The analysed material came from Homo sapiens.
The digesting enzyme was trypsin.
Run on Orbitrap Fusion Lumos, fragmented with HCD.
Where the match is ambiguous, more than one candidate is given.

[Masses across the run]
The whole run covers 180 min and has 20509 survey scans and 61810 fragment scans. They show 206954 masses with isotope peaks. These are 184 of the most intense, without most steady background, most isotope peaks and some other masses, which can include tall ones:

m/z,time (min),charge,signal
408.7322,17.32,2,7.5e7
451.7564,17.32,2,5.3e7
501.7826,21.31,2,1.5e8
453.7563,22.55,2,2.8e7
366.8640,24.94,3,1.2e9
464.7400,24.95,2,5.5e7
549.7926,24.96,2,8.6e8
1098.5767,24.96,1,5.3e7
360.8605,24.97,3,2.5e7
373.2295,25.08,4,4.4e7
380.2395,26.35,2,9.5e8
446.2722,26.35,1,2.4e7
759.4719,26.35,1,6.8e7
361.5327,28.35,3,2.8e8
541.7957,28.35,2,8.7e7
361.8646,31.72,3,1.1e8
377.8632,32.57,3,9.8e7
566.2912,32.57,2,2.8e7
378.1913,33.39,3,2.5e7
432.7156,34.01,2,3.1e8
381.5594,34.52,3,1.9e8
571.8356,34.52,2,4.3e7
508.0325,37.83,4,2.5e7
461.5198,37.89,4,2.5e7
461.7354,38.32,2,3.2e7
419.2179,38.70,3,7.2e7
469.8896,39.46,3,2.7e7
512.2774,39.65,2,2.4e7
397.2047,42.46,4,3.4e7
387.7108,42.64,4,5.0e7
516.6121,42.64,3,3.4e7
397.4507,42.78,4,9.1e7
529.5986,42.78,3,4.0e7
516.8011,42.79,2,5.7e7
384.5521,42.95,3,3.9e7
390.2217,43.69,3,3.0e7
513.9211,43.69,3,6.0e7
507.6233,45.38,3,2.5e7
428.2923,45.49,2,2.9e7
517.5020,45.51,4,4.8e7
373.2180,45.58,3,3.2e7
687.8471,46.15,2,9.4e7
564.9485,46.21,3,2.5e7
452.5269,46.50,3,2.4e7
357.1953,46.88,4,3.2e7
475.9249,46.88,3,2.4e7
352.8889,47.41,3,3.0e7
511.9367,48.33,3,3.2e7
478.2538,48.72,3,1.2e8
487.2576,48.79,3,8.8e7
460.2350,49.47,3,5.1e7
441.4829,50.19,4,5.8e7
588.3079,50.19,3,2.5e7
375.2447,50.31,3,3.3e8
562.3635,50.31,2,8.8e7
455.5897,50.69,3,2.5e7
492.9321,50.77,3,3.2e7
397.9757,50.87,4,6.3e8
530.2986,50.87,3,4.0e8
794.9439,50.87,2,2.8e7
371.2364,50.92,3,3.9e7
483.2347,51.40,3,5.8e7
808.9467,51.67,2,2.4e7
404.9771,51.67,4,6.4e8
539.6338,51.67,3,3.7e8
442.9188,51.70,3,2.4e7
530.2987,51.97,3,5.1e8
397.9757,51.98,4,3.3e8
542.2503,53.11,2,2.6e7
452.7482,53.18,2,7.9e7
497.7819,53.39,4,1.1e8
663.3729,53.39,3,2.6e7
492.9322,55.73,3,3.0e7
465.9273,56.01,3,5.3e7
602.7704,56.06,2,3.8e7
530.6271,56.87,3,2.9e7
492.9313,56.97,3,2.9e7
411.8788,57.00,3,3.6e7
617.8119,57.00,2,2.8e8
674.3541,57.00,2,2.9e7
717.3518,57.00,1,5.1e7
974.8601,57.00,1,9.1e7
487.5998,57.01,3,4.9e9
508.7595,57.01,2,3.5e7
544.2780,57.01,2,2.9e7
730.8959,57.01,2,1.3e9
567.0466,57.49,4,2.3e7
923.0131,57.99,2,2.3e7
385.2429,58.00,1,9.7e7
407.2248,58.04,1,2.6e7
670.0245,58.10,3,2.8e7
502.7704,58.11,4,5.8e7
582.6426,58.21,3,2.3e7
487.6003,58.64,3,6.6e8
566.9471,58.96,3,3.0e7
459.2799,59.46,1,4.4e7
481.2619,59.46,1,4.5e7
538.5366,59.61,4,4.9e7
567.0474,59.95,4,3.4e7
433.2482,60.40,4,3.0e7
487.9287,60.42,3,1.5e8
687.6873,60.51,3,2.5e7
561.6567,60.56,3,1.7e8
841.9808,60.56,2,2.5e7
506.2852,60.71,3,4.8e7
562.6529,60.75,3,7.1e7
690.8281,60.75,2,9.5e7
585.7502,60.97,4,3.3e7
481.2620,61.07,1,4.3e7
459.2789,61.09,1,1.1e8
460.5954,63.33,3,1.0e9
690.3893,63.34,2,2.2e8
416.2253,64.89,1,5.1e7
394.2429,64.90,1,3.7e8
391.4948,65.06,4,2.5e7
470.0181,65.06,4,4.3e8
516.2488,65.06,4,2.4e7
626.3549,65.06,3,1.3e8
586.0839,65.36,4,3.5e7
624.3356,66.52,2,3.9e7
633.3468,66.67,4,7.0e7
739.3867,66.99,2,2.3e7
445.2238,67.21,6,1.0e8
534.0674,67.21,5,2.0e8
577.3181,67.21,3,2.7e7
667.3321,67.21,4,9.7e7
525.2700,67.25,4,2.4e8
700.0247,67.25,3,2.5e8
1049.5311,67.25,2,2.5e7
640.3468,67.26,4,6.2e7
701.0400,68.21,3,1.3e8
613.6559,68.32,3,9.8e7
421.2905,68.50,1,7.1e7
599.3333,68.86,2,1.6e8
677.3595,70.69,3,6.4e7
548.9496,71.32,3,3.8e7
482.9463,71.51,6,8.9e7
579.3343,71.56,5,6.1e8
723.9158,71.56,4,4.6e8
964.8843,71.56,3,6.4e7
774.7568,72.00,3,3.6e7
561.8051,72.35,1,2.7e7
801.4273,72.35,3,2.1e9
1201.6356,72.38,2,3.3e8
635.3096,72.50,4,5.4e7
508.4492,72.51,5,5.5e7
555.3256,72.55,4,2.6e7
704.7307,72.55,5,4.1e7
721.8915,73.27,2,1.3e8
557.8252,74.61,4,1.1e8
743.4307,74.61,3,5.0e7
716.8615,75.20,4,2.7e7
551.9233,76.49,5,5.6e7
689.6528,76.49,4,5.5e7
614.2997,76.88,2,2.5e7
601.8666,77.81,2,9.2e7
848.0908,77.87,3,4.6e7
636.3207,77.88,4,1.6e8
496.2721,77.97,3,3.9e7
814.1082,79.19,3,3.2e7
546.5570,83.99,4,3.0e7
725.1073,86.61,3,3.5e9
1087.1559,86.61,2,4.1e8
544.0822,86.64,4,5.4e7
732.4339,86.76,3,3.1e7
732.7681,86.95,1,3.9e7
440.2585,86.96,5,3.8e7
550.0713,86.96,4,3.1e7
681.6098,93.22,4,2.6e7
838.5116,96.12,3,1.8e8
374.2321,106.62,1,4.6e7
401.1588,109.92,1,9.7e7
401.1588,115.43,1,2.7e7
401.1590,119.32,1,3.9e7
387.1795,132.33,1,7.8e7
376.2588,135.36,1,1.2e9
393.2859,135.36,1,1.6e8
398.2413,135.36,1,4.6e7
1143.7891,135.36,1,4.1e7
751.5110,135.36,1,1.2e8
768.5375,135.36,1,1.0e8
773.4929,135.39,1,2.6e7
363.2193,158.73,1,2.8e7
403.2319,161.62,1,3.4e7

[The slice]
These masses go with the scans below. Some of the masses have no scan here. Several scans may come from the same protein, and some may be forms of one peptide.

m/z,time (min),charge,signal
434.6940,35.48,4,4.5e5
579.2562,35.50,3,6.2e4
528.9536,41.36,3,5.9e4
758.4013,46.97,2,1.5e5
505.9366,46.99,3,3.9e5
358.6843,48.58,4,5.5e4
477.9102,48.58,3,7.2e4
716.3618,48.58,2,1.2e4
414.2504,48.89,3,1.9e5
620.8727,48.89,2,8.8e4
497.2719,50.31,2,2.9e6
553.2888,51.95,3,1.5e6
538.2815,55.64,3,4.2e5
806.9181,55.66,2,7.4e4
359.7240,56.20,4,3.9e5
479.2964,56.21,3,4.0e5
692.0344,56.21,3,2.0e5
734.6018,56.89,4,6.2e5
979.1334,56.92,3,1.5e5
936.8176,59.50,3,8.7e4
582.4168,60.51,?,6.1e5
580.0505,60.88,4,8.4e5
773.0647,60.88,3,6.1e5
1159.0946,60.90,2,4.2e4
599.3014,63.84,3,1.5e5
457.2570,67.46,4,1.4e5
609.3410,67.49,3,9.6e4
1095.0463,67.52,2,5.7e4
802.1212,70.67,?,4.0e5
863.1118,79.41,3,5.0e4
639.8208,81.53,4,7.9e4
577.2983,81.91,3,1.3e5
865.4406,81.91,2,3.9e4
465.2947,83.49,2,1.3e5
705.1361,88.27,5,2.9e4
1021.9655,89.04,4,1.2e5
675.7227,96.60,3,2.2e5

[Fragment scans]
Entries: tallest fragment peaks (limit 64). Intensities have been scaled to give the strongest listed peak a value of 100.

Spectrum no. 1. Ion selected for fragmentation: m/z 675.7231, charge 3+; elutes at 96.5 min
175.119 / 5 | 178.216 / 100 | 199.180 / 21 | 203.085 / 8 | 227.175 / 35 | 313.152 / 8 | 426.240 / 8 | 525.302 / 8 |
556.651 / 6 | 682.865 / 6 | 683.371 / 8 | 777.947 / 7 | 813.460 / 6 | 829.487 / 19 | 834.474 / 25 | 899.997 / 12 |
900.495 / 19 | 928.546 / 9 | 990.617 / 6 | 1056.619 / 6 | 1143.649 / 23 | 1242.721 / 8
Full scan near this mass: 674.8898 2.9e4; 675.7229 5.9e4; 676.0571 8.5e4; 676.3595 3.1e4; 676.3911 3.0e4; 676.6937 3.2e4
Assignments: 175.119 -> y1, 829.487 -> y6, 928.546 -> y7, 1056.619 -> y8, 1143.649 -> y9, 1242.721 -> y10, 834.474 -> y14^2+, 556.651 -> y14^3+, 899.997 -> y15^2+, 227.175 -> b2, 199.180 -> a2, 313.152 -> internal PSQ, 525.302 -> internal PSQLV, 900.495 -> y15^2+ 13C
Call: LLMPSQLVSQVGK[GG]ELLR, 99%
Protein: DNA damage-inducible transcript 4 protein (DDIT4, Q9NX09)

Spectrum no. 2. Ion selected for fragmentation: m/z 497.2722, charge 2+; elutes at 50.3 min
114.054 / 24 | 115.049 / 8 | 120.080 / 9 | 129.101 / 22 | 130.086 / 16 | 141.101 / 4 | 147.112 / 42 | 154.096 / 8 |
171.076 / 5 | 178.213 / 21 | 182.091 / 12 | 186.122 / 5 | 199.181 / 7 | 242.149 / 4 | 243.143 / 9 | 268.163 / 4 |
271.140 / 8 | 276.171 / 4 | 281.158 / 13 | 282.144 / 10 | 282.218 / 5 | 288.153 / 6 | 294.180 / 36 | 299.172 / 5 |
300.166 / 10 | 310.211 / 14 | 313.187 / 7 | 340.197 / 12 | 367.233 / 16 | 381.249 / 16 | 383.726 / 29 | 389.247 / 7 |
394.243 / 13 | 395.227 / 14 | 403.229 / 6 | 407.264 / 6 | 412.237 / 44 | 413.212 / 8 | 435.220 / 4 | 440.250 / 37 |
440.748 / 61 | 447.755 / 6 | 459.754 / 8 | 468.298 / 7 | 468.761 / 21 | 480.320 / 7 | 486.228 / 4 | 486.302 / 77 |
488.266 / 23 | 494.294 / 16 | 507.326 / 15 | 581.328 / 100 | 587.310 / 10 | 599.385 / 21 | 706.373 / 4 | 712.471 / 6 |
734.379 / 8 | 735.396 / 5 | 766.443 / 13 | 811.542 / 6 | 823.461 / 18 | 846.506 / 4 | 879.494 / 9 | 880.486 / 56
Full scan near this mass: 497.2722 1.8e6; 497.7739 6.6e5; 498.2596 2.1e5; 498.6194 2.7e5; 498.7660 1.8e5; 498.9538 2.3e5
Assignments: 147.112 -> y1, 294.180 -> y2, 407.264 -> y3, 494.294 -> y4, 581.328 -> y5, 823.461 -> y6, 412.237 -> y6^2+, 880.486 -> y7, 440.748 -> y7^2+, 114.054 -> b1, 171.076 -> b2, 413.212 -> b3, 129.101 -> y1-18, 130.086 -> y1-17, 276.171 -> y2-18, 403.229 -> y6-18^2+, 488.266 -> precursor-18^2+, 288.153 -> internal SSL, 300.166 -> internal GK[GG], 435.220 -> internal SSLF, 120.080 -> Imm-F
Call: [Acetyl]-AGK[GG]SSLFK, 99%
Protein: Ras-related protein Rab-9A (RAB9A, P51151)

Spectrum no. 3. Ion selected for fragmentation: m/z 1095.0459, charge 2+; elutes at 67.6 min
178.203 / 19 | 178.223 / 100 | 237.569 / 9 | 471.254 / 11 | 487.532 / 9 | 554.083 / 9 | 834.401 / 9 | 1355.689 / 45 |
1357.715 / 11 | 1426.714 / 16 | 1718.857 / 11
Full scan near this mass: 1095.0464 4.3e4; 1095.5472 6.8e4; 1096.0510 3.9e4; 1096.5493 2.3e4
Assignments: 1355.689 -> y14, 1426.714 -> y15, 1718.857 -> y17, 471.254 -> b3, 834.401 -> b6
Call: EVK[GG]YEAPQATDGLAGALDAR, 60%
Protein: Target of Myb1 membrane trafficking protein (TOM1, O60784), if the peptide is right

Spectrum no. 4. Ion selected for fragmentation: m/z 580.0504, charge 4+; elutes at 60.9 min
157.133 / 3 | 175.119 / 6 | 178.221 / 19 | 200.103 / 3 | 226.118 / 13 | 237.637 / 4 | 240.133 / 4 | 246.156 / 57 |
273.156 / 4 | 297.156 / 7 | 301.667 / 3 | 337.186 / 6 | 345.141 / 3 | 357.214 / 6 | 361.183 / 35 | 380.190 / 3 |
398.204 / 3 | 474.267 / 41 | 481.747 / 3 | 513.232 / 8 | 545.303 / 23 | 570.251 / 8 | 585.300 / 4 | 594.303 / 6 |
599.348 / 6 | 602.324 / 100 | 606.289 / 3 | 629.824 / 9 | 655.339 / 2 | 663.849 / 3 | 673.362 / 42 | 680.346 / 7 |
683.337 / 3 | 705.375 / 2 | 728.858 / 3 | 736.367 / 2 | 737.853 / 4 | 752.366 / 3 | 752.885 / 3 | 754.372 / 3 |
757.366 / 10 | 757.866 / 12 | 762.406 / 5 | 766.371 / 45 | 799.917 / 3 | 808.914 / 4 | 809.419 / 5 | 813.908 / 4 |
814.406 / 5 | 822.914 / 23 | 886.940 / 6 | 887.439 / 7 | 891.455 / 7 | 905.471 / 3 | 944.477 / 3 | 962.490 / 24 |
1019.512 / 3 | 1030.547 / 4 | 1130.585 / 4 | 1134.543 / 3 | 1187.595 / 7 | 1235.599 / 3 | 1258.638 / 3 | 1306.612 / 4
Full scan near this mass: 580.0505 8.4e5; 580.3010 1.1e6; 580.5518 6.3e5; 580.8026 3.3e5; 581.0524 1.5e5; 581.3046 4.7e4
Assignments: 175.119 -> y1, 246.156 -> y2, 361.183 -> y3, 474.267 -> y4, 237.637 -> y4^2+, 545.303 -> y5, 273.156 -> y5^2+, 602.324 -> y6, 301.667 -> y6^2+, 673.362 -> y7, 337.186 -> y7^2+, 1130.585 -> y12, 357.214 -> b3, 599.348 -> b4, 762.406 -> b5, 891.455 -> b6, 962.490 -> b7, 481.747 -> b7^2+, 1187.595 -> b9, 594.303 -> b9^2+, 1258.638 -> b10, 629.824 -> b10^2+, 680.346 -> b11^2+, 737.853 -> b12^2+, 766.371 -> b13^2+, 822.914 -> b14^2+, 886.940 -> b16^2+, 585.300 -> y6-17, 240.133 -> b2-18, 944.477 -> b7-18, 728.858 -> b12-18^2+, 757.366 -> b13-18^2+, 757.866 -> b13-17^2+, 813.908 -> b14-18^2+, 814.406 -> b14-17^2+, 200.103 -> internal QA, 226.118 -> internal PQ, 297.156 -> internal APQ, 345.141 -> internal ATDG, 398.204 -> internal PQAT, 513.232 -> internal PQATD, 570.251 -> internal PQATDG, 606.289 -> internal K[GG]YEA, 887.439 -> b16^2+ 13C
Call: KEVK[GG]YEAPQATDGLAGALDAR, 98%
Protein: Target of Myb1 membrane trafficking protein (TOM1, O60784)

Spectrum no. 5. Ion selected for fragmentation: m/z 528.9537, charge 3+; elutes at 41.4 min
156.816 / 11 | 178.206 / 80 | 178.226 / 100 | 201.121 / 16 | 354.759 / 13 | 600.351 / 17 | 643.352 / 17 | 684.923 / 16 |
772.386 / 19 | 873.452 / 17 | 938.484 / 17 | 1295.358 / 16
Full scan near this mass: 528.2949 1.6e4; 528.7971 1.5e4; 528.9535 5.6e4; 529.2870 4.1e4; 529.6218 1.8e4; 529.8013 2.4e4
Assignments: 643.352 -> b6, 772.386 -> b7
Call: RGAEKTEVAEPRNK, 60%
Protein: Decapping and exoribonuclease protein (DXO, O77932), if the peptide is right

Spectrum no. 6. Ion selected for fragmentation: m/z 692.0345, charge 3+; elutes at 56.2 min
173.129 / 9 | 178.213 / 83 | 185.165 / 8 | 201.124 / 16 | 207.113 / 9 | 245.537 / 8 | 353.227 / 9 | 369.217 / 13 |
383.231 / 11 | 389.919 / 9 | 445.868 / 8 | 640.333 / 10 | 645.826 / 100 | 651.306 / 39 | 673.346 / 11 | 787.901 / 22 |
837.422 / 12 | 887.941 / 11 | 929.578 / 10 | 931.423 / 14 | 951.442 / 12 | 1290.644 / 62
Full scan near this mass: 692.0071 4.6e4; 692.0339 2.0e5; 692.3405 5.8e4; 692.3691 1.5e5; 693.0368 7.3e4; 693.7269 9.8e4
Assignments: 651.306 -> y6, 951.442 -> y9, 1290.644 -> y11, 645.826 -> y11^2+, 787.901 -> y14^2+, 201.124 -> b2, 383.231 -> b4-18, 173.129 -> a2
Call: ISVTVGNIPK[GG]NSVSSSSQR, 90%
Protein: DNA-dependent metalloprotease SPRTN (SPRTN, Q9H040)

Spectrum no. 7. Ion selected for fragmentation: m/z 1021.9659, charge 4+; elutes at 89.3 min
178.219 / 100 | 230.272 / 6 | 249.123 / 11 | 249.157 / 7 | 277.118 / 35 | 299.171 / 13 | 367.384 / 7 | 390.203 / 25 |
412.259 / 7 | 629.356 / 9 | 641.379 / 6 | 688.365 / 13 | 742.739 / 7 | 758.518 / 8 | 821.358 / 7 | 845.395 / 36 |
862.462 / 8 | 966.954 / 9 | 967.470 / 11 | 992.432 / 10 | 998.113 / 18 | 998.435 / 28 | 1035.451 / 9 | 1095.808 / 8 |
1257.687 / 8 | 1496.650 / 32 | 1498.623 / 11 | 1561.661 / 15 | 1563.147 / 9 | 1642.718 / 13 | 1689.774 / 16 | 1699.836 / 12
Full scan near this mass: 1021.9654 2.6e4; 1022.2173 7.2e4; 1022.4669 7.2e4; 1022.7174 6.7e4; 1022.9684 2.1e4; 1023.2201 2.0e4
Assignments: 862.462 -> y7, 1689.774 -> y14, 845.395 -> y14^2+, 1496.650 -> y23^2+, 998.113 -> y23^3+, 1642.718 -> y25^2+, 277.118 -> b2, 390.203 -> b3, 688.365 -> b6, 629.356 -> y5-17, 249.123 -> a2, 299.171 -> internal INA, 412.259 -> internal IINA
Call: FEIINAIYEPTEEEC[Carbamidomethyl]EWK[GG]PDEEDEISEELKEK, 60%
Protein: Nucleosome assembly protein 1-like 1 (NAP1L1, P55209), if the peptide is right

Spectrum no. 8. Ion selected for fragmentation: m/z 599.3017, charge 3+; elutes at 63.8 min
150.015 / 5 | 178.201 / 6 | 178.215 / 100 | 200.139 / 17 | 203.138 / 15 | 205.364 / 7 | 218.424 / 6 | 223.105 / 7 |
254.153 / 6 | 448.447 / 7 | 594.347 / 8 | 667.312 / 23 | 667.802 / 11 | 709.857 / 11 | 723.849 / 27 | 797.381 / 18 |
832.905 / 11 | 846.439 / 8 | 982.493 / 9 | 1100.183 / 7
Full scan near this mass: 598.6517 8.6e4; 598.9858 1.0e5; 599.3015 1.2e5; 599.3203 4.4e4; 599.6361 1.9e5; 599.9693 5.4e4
Assignments: 203.138 -> y2, 667.312 -> b10^2+, 723.849 -> b11^2+, 797.381 -> b12^2+, 832.905 -> b13^2+
Call: KK[GG]TQEKDDDMLFAL, 35%; KKTQEK[GG]DDDMLFAL, 30%; K[GG]KTQEKDDDMLFAL, 25%
Protein: Target of Myb1 membrane trafficking protein (TOM1, O60784)

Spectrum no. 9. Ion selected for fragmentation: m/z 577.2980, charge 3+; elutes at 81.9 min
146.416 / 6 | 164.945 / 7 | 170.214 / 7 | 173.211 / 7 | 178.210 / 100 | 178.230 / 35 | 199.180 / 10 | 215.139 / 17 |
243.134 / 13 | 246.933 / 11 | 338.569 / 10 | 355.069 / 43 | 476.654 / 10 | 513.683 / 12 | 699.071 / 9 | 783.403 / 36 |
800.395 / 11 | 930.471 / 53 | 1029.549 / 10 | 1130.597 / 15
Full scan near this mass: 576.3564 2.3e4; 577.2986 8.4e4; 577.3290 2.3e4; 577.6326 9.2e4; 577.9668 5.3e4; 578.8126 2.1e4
Assignments: 783.403 -> y6, 930.471 -> y7, 1029.549 -> y8, 1130.597 -> y9, 243.134 -> b2, 800.395 -> y12-17^2+, 215.139 -> a2
Call: LEDK[GG]TVFDNFFIK, 90%
Protein: DNA-dependent metalloprotease SPRTN (SPRTN, Q9H040)

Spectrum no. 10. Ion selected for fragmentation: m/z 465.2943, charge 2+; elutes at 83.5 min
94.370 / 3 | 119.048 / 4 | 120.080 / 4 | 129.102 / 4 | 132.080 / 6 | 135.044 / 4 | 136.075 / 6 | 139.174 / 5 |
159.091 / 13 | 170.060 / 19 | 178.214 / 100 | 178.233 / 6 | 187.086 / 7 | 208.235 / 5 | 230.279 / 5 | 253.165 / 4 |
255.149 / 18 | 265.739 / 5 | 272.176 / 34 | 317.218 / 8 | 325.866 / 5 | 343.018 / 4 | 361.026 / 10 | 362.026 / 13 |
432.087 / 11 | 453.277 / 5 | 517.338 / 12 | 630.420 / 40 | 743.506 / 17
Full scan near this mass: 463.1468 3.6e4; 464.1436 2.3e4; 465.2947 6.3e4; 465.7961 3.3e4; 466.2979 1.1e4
Assignments: 317.218 -> y3, 517.338 -> y5, 630.420 -> y6, 743.506 -> y7, 129.102 -> y1-18, 272.176 -> a2, 159.091 -> Imm-W
Call: WILSIGLK, 98%
Protein: Liprin-alpha-1 (PPFIA1, Q13136)

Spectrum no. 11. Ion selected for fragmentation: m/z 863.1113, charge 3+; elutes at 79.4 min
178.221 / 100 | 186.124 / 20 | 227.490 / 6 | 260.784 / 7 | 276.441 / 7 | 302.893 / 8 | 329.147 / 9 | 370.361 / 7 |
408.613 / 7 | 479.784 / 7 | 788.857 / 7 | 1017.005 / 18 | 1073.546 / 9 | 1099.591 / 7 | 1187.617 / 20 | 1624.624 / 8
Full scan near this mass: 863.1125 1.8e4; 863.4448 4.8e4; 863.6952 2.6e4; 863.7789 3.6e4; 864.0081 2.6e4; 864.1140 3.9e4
Assignments: 1017.005 -> y16^2+, 1073.546 -> y17^2+, 1187.617 -> y19^2+, 329.147 -> b3, 186.124 -> a2
Call: NVDLLSDMVQEHDEPILK[GG]HLK, 50%; NVDLLSDMVQEHDEPILKHLK[GG], 10%
Protein: Nucleosome assembly protein 1-like 1 (NAP1L1, P55209), if the peptide is right

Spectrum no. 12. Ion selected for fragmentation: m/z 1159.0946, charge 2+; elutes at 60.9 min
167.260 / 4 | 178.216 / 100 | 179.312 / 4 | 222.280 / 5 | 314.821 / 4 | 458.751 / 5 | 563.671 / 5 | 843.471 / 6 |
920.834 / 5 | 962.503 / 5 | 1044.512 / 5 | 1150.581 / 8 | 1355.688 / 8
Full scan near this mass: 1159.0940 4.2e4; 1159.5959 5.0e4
Assignments: 843.471 -> y9, 1355.688 -> y14, 962.503 -> b7, 1150.581 -> precursor-17^2+
Call: K[GG]EVKYEAPQATDGLAGALDAR, 45%; KEVK[GG]YEAPQATDGLAGALDAR, 15%
Protein: Target of Myb1 membrane trafficking protein (TOM1, O60784), if the peptide is right

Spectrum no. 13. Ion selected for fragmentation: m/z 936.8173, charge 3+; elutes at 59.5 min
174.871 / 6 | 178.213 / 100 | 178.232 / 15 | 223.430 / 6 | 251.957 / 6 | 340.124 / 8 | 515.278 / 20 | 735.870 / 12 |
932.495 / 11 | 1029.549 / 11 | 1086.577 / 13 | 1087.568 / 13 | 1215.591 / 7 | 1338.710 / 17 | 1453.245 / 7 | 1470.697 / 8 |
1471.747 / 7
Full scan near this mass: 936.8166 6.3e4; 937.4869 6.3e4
Assignments: 932.495 -> y10, 1029.549 -> y11, 515.278 -> y11^2+, 1086.577 -> y12, 735.870 -> y16^2+, 1338.710 -> b12
Call: AK[GG]AADRLPNLSSPSAEGPPGPPSGPAPR, 60%
Protein: Target of Myb1 membrane trafficking protein (TOM1, O60784), if the peptide is right

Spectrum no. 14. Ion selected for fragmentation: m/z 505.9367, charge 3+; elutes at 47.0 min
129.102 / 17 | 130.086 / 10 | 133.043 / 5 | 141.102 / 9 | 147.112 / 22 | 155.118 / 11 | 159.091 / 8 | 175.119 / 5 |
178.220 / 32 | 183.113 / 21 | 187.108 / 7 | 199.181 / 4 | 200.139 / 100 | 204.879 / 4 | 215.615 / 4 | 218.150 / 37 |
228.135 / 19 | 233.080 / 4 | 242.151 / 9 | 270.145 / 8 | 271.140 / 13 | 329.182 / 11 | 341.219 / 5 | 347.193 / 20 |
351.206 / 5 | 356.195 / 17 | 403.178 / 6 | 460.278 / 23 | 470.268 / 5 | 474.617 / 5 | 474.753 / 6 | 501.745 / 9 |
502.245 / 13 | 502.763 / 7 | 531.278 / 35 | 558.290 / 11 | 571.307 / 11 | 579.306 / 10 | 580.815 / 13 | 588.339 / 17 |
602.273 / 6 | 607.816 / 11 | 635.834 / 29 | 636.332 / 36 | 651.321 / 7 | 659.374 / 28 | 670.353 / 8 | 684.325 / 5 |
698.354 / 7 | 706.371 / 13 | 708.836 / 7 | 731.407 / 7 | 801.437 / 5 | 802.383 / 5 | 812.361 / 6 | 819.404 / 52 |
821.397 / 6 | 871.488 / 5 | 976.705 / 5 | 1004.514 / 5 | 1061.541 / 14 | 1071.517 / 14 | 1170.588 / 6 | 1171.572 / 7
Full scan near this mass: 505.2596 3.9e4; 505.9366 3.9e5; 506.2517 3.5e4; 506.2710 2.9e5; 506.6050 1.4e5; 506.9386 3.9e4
Assignments: 147.112 -> y1, 218.150 -> y2, 347.193 -> y3, 460.278 -> y4, 588.339 -> y5, 659.374 -> y6, 819.404 -> y7, 1061.541 -> y8, 531.278 -> y8^2+, 580.815 -> y9^2+, 228.135 -> b2, 356.195 -> b3, 129.102 -> y1-18, 130.086 -> y1-17, 329.182 -> y3-18, 571.307 -> y5-17, 802.383 -> y7-17, 635.834 -> y10-18^2+, 636.332 -> y10-17^2+, 200.139 -> a2, 242.151 -> internal LQ, 341.219 -> internal LQV, 403.178 -> internal K[GG]C[Carbamidomethyl], 502.245 -> internal VK[GG]C[Carbamidomethyl], 602.273 -> internal K[GG]C[Carbamidomethyl]AQ, 133.043 -> Imm-C(cam)
Call: NLQVK[GG]C[Carbamidomethyl]AQIEAK, 99%
Protein: Nucleosome assembly protein 1-like 1 (NAP1L1, P55209)

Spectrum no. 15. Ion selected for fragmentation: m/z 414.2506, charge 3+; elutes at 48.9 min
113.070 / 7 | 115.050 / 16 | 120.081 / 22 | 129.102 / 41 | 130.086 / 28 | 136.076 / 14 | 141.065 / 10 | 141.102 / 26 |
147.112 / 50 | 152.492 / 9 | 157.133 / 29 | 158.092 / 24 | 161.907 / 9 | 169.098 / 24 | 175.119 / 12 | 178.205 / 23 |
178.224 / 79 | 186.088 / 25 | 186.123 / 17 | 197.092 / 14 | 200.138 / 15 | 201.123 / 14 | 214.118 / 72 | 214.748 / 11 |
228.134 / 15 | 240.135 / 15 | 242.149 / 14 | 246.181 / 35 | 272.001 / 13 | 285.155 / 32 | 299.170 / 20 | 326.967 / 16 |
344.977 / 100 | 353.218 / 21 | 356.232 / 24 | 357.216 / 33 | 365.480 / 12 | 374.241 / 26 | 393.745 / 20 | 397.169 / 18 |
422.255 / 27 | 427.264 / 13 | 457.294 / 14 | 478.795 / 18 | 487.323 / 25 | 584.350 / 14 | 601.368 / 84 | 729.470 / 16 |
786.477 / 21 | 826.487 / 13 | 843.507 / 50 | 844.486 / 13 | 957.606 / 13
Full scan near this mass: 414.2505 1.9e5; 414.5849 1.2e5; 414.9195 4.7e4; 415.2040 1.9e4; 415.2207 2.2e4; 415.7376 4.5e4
Assignments: 147.112 -> y1, 246.181 -> y2, 374.241 -> y3, 487.323 -> y4, 601.368 -> y5, 843.507 -> y6, 422.255 -> y6^2+, 478.795 -> y7^2+, 214.118 -> b2, 285.155 -> b3, 129.102 -> y1-18, 130.086 -> y1-17, 357.216 -> y3-17, 197.092 -> b2-17, 186.123 -> a2, 158.092 -> internal NA-28, 186.088 -> internal NA, 200.138 -> internal NL-28, 228.134 -> internal NL, 242.149 -> internal LQ, 299.170 -> internal NAL, 427.264 -> internal ALK[GG]
Call: VNALK[GG]NLQVK, 99%
Protein: Nucleosome assembly protein 1-like 1 (NAP1L1, P55209)

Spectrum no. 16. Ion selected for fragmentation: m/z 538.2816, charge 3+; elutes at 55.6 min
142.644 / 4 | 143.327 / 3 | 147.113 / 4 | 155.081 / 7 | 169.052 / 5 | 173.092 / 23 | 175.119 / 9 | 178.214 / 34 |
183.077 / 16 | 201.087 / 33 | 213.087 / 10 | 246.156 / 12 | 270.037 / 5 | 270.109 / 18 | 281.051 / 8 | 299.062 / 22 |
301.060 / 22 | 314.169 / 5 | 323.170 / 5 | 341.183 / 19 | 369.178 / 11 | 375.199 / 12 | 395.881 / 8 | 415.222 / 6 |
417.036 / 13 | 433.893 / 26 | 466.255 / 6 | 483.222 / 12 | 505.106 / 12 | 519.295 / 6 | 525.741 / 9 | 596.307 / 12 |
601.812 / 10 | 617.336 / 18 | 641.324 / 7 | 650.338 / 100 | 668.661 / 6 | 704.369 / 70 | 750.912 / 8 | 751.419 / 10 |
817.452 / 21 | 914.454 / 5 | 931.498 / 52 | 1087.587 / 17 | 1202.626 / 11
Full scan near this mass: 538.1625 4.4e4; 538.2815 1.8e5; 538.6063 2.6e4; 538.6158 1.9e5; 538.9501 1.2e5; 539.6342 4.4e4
Assignments: 175.119 -> y1, 246.156 -> y2, 375.199 -> y3, 617.336 -> y4, 704.369 -> y5, 817.452 -> y6, 931.498 -> y7, 466.255 -> y7^2+, 1087.587 -> y9, 1202.626 -> y10, 601.812 -> y10^2+, 650.338 -> y11^2+, 433.893 -> y11^3+, 201.087 -> b2, 314.169 -> b3, 183.077 -> b2-18, 173.092 -> a2, 213.087 -> internal PD, 270.109 -> internal PDG, 369.178 -> internal PDGV, 483.222 -> internal PDGVN, 596.307 -> internal PDGVNI
Call: EALPDGVNISK[GG]EAR, 99%
Protein: DNA polymerase epsilon subunit 3 (POLE3, Q9NRF9)

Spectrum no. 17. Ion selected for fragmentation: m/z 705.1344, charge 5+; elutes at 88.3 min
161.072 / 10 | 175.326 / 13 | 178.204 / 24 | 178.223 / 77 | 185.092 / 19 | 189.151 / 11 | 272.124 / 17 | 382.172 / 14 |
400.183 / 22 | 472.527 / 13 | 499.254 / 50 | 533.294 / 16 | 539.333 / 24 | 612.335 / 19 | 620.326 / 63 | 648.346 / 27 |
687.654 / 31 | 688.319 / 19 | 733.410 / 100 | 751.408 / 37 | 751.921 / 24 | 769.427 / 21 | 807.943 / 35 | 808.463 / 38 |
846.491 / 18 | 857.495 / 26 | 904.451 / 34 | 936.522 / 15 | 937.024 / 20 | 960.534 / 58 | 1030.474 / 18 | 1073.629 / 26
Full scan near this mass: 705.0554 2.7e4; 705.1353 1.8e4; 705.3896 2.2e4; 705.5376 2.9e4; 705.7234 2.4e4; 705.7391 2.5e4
Assignments: -
Call: no confident match

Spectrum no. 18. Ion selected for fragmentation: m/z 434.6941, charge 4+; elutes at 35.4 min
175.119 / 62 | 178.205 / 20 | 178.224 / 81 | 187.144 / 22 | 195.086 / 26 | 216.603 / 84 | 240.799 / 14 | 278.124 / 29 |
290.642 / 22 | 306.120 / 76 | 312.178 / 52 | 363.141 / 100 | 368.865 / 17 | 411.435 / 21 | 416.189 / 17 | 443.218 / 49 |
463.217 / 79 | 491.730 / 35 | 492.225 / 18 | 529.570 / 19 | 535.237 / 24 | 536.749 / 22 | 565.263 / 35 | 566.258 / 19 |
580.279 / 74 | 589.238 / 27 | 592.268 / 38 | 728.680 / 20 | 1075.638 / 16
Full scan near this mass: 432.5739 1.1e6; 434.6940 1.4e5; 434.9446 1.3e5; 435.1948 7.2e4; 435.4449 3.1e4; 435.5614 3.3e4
Assignments: 175.119 -> y1, 312.178 -> y2, 443.218 -> y3, 580.279 -> y4, 290.642 -> y4^2+, 491.730 -> y6^2+, 565.263 -> y7^2+, 306.120 -> b3-18, 363.141 -> b4-18, 589.238 -> b6-18, 195.086 -> internal GH
Call: EGHGPEFC[Carbamidomethyl]K[GG]HMHR, 99%
Protein: DNA-dependent metalloprotease SPRTN (SPRTN, Q9H040)

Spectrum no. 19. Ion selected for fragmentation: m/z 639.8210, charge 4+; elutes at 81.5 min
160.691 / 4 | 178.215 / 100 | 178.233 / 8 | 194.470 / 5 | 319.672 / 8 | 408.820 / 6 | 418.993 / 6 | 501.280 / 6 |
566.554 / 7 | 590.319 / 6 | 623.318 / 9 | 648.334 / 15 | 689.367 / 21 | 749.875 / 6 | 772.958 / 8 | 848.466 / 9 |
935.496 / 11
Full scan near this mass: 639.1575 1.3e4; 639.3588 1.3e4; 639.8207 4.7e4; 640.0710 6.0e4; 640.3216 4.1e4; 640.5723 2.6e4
Assignments: 501.280 -> y4, 319.672 -> y5^2+, 848.466 -> y7, 935.496 -> y8, 590.319 -> y10^2+, 623.318 -> y16^3+, 689.367 -> b5
Call: K[GG]GLEFPM[Oxidation]TDLDMLSPIHTPQR, 75%; K[GG]GLEFPMTDLDM[Oxidation]LSPIHTPQR, 15%
Protein: Target of Myb1 membrane trafficking protein (TOM1, O60784)

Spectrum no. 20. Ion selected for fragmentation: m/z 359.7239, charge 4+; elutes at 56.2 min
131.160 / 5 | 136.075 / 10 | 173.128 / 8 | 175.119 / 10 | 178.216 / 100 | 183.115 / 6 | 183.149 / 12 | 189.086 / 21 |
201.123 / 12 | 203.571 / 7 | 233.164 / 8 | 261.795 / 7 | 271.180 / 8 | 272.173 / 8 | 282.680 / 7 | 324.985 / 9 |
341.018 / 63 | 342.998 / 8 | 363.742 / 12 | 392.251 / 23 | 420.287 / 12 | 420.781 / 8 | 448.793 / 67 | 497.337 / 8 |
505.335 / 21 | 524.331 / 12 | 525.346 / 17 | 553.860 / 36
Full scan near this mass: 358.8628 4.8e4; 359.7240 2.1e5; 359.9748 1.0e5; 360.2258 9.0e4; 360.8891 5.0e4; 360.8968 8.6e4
Assignments: 175.119 -> y1, 272.173 -> y2, 271.180 -> y4^2+, 392.251 -> y5^2+, 448.793 -> y6^2+, 505.335 -> y7^2+, 553.860 -> y8^2+, 201.123 -> b2, 524.331 -> y4-17, 183.115 -> b2-18, 173.128 -> a2
Call: LSEPLLK[GG]LRPR, 99%
Protein: DNA-dependent metalloprotease SPRTN (SPRTN, Q9H040)

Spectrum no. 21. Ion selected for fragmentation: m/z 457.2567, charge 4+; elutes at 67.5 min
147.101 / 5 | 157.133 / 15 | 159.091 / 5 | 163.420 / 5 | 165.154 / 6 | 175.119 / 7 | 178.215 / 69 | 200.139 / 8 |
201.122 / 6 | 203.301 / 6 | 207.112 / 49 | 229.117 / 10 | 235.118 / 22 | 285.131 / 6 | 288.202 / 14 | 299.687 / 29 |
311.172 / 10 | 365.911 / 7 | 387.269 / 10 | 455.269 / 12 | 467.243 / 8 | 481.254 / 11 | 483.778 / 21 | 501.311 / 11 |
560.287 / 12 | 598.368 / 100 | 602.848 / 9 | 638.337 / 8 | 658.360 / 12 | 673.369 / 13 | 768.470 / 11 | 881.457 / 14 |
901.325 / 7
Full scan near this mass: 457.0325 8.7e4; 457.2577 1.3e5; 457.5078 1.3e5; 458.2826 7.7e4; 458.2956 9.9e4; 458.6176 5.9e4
Assignments: 175.119 -> y1, 288.202 -> y2, 387.269 -> y3, 501.311 -> y4, 598.368 -> y5, 299.687 -> y5^2+, 768.470 -> y7, 207.112 -> a2, 235.118 -> internal PH, 311.172 -> internal PNV, 481.254 -> internal PHVF
Call: AYPHVFTK[GG]GIPNVLR, 90%
Protein: Cytochrome b-c1 complex subunit 8 (UQCRQ, O14949)

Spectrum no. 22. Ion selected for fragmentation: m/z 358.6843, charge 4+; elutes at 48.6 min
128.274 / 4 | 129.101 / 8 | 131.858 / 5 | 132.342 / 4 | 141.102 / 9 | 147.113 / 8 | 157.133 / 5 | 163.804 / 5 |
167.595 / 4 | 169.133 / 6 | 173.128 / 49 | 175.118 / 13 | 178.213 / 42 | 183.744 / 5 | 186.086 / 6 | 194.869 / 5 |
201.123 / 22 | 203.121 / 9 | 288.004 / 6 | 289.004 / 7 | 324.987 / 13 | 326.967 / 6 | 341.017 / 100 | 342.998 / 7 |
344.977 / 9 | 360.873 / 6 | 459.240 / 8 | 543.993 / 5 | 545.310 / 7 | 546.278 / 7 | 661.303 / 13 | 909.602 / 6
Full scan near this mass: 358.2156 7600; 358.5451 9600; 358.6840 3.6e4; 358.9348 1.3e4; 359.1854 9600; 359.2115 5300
Assignments: 175.118 -> y1, 459.240 -> y3, 546.278 -> y4, 661.303 -> y5, 186.086 -> b2
Call: GQLK[GG]MVDSFHR, 90%
Protein: Liprin-alpha-1 (PPFIA1, Q13136) (or a close relative)

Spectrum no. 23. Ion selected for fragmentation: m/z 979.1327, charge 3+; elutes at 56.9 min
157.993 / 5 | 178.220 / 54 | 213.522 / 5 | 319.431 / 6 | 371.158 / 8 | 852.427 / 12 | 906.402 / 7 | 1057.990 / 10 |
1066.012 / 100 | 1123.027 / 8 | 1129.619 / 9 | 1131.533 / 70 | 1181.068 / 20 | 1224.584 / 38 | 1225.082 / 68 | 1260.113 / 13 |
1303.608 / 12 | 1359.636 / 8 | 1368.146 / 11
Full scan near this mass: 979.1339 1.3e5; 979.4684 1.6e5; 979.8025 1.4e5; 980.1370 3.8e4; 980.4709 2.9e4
Assignments: 1129.619 -> y8, 852.427 -> y14^2+, 1066.012 -> y18^2+, 1131.533 -> y19^2+, 1181.068 -> y20^2+, 1224.584 -> y21^2+, 1260.113 -> y22^2+, 1303.608 -> y23^2+, 1368.146 -> y24^2+, 1123.027 -> y19-17^2+, 1359.636 -> y24-17^2+, 1225.082 -> y21^2+ 13C
Call: VTESASVMPSQDVSGSEDTFPNK[GG]RPR, 90%
Protein: DNA-dependent metalloprotease SPRTN (SPRTN, Q9H040)

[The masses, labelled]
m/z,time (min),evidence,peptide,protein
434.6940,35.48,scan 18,EGHGPEFC[Carbamidomethyl]K[GG]HMHR,SPRTN
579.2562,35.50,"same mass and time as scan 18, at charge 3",EGHGPEFC[Carbamidomethyl]K[GG]HMHR,SPRTN
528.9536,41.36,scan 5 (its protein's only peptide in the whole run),RGAEKTEVAEPRNK (uncertain),"DXO, if the peptide is right (rests on one peptide)"
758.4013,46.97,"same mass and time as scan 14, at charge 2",NLQVK[GG]C[Carbamidomethyl]AQIEAK,NAP1L1
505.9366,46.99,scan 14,NLQVK[GG]C[Carbamidomethyl]AQIEAK,NAP1L1
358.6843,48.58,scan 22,GQLK[GG]MVDSFHR,PPFIA1 (or a close relative)
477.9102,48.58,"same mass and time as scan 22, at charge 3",GQLK[GG]MVDSFHR,PPFIA1 (or a close relative)
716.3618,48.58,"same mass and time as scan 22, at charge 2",GQLK[GG]MVDSFHR,PPFIA1 (or a close relative)
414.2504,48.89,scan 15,VNALK[GG]NLQVK,NAP1L1
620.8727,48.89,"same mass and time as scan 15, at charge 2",VNALK[GG]NLQVK,NAP1L1
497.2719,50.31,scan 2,[Acetyl]-AGK[GG]SSLFK,RAB9A
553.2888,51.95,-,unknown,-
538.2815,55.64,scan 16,EALPDGVNISK[GG]EAR,POLE3
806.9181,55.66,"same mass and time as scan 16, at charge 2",EALPDGVNISK[GG]EAR,POLE3
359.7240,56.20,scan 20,LSEPLLK[GG]LRPR,SPRTN
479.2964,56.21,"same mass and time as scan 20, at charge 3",LSEPLLK[GG]LRPR,SPRTN
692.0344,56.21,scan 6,ISVTVGNIPK[GG]NSVSSSSQR,SPRTN
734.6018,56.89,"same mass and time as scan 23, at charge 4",VTESASVMPSQDVSGSEDTFPNK[GG]RPR,SPRTN
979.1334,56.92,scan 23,VTESASVMPSQDVSGSEDTFPNK[GG]RPR,SPRTN
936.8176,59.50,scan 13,AK[GG]AADRLPNLSSPSAEGPPGPPSGPAPR (uncertain),"TOM1, if the peptide is right"
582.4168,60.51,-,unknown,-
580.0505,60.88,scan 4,KEVK[GG]YEAPQATDGLAGALDAR,TOM1
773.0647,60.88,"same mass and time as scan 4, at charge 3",KEVK[GG]YEAPQATDGLAGALDAR,TOM1
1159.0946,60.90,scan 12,K[GG]EVKYEAPQATDGLAGALDAR (only a guess),"TOM1, if the peptide is right"
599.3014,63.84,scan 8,KK[GG]TQEKDDDMLFAL (site uncertain),TOM1
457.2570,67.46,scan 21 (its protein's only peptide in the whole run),AYPHVFTK[GG]GIPNVLR,UQCRQ (rests on one peptide)
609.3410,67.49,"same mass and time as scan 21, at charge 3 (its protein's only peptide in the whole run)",AYPHVFTK[GG]GIPNVLR,UQCRQ (rests on one peptide)
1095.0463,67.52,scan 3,EVK[GG]YEAPQATDGLAGALDAR (uncertain),"TOM1, if the peptide is right"
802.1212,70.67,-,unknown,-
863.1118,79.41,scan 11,NVDLLSDMVQEHDEPILK[GG]HLK (only a guess),"NAP1L1, if the peptide is right"
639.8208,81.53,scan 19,K[GG]GLEFPM[Oxidation]TDLDMLSPIHTPQR (site uncertain),TOM1
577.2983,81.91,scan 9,LEDK[GG]TVFDNFFIK,SPRTN
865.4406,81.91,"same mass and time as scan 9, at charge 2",LEDK[GG]TVFDNFFIK,SPRTN
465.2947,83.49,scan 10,WILSIGLK,PPFIA1
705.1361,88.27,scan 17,unknown,-
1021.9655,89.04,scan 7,FEIINAIYEPTEEEC[Carbamidomethyl]EWK[GG]PDEEDEISEELKEK (uncertain),"NAP1L1, if the peptide is right"
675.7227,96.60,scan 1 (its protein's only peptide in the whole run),LLMPSQLVSQVGK[GG]ELLR,DDIT4 (rests on one peptide)

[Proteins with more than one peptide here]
- Scans 4, 8 and 19: 3 peptides of Target of Myb1 membrane trafficking protein (TOM1, O60784). These scans cover residues 147-167, 382-402 and 479-492 of its 492 residues. Scans 3, 12 and 13 may belong here too.
- Scans 6, 9, 18, 20 and 23: 5 peptides of DNA-dependent metalloprotease SPRTN (SPRTN, Q9H040). These scans cover residues 92-102, 128-140, 352-370 and 385-423 of its 489 residues.
- Scans 10 and 22: 2 peptides of Liprin-alpha-1 (PPFIA1, Q13136). These scans cover residues 1004-1014 and 1059-1066 of its 1202 residues. 1 of the peptides could also come from a close relative.
- Scans 14 and 15: 2 peptides of Nucleosome assembly protein 1-like 1 (NAP1L1, P55209). These scans cover residues 78-94 of its 391 residues. Scans 7 and 11 may belong here too.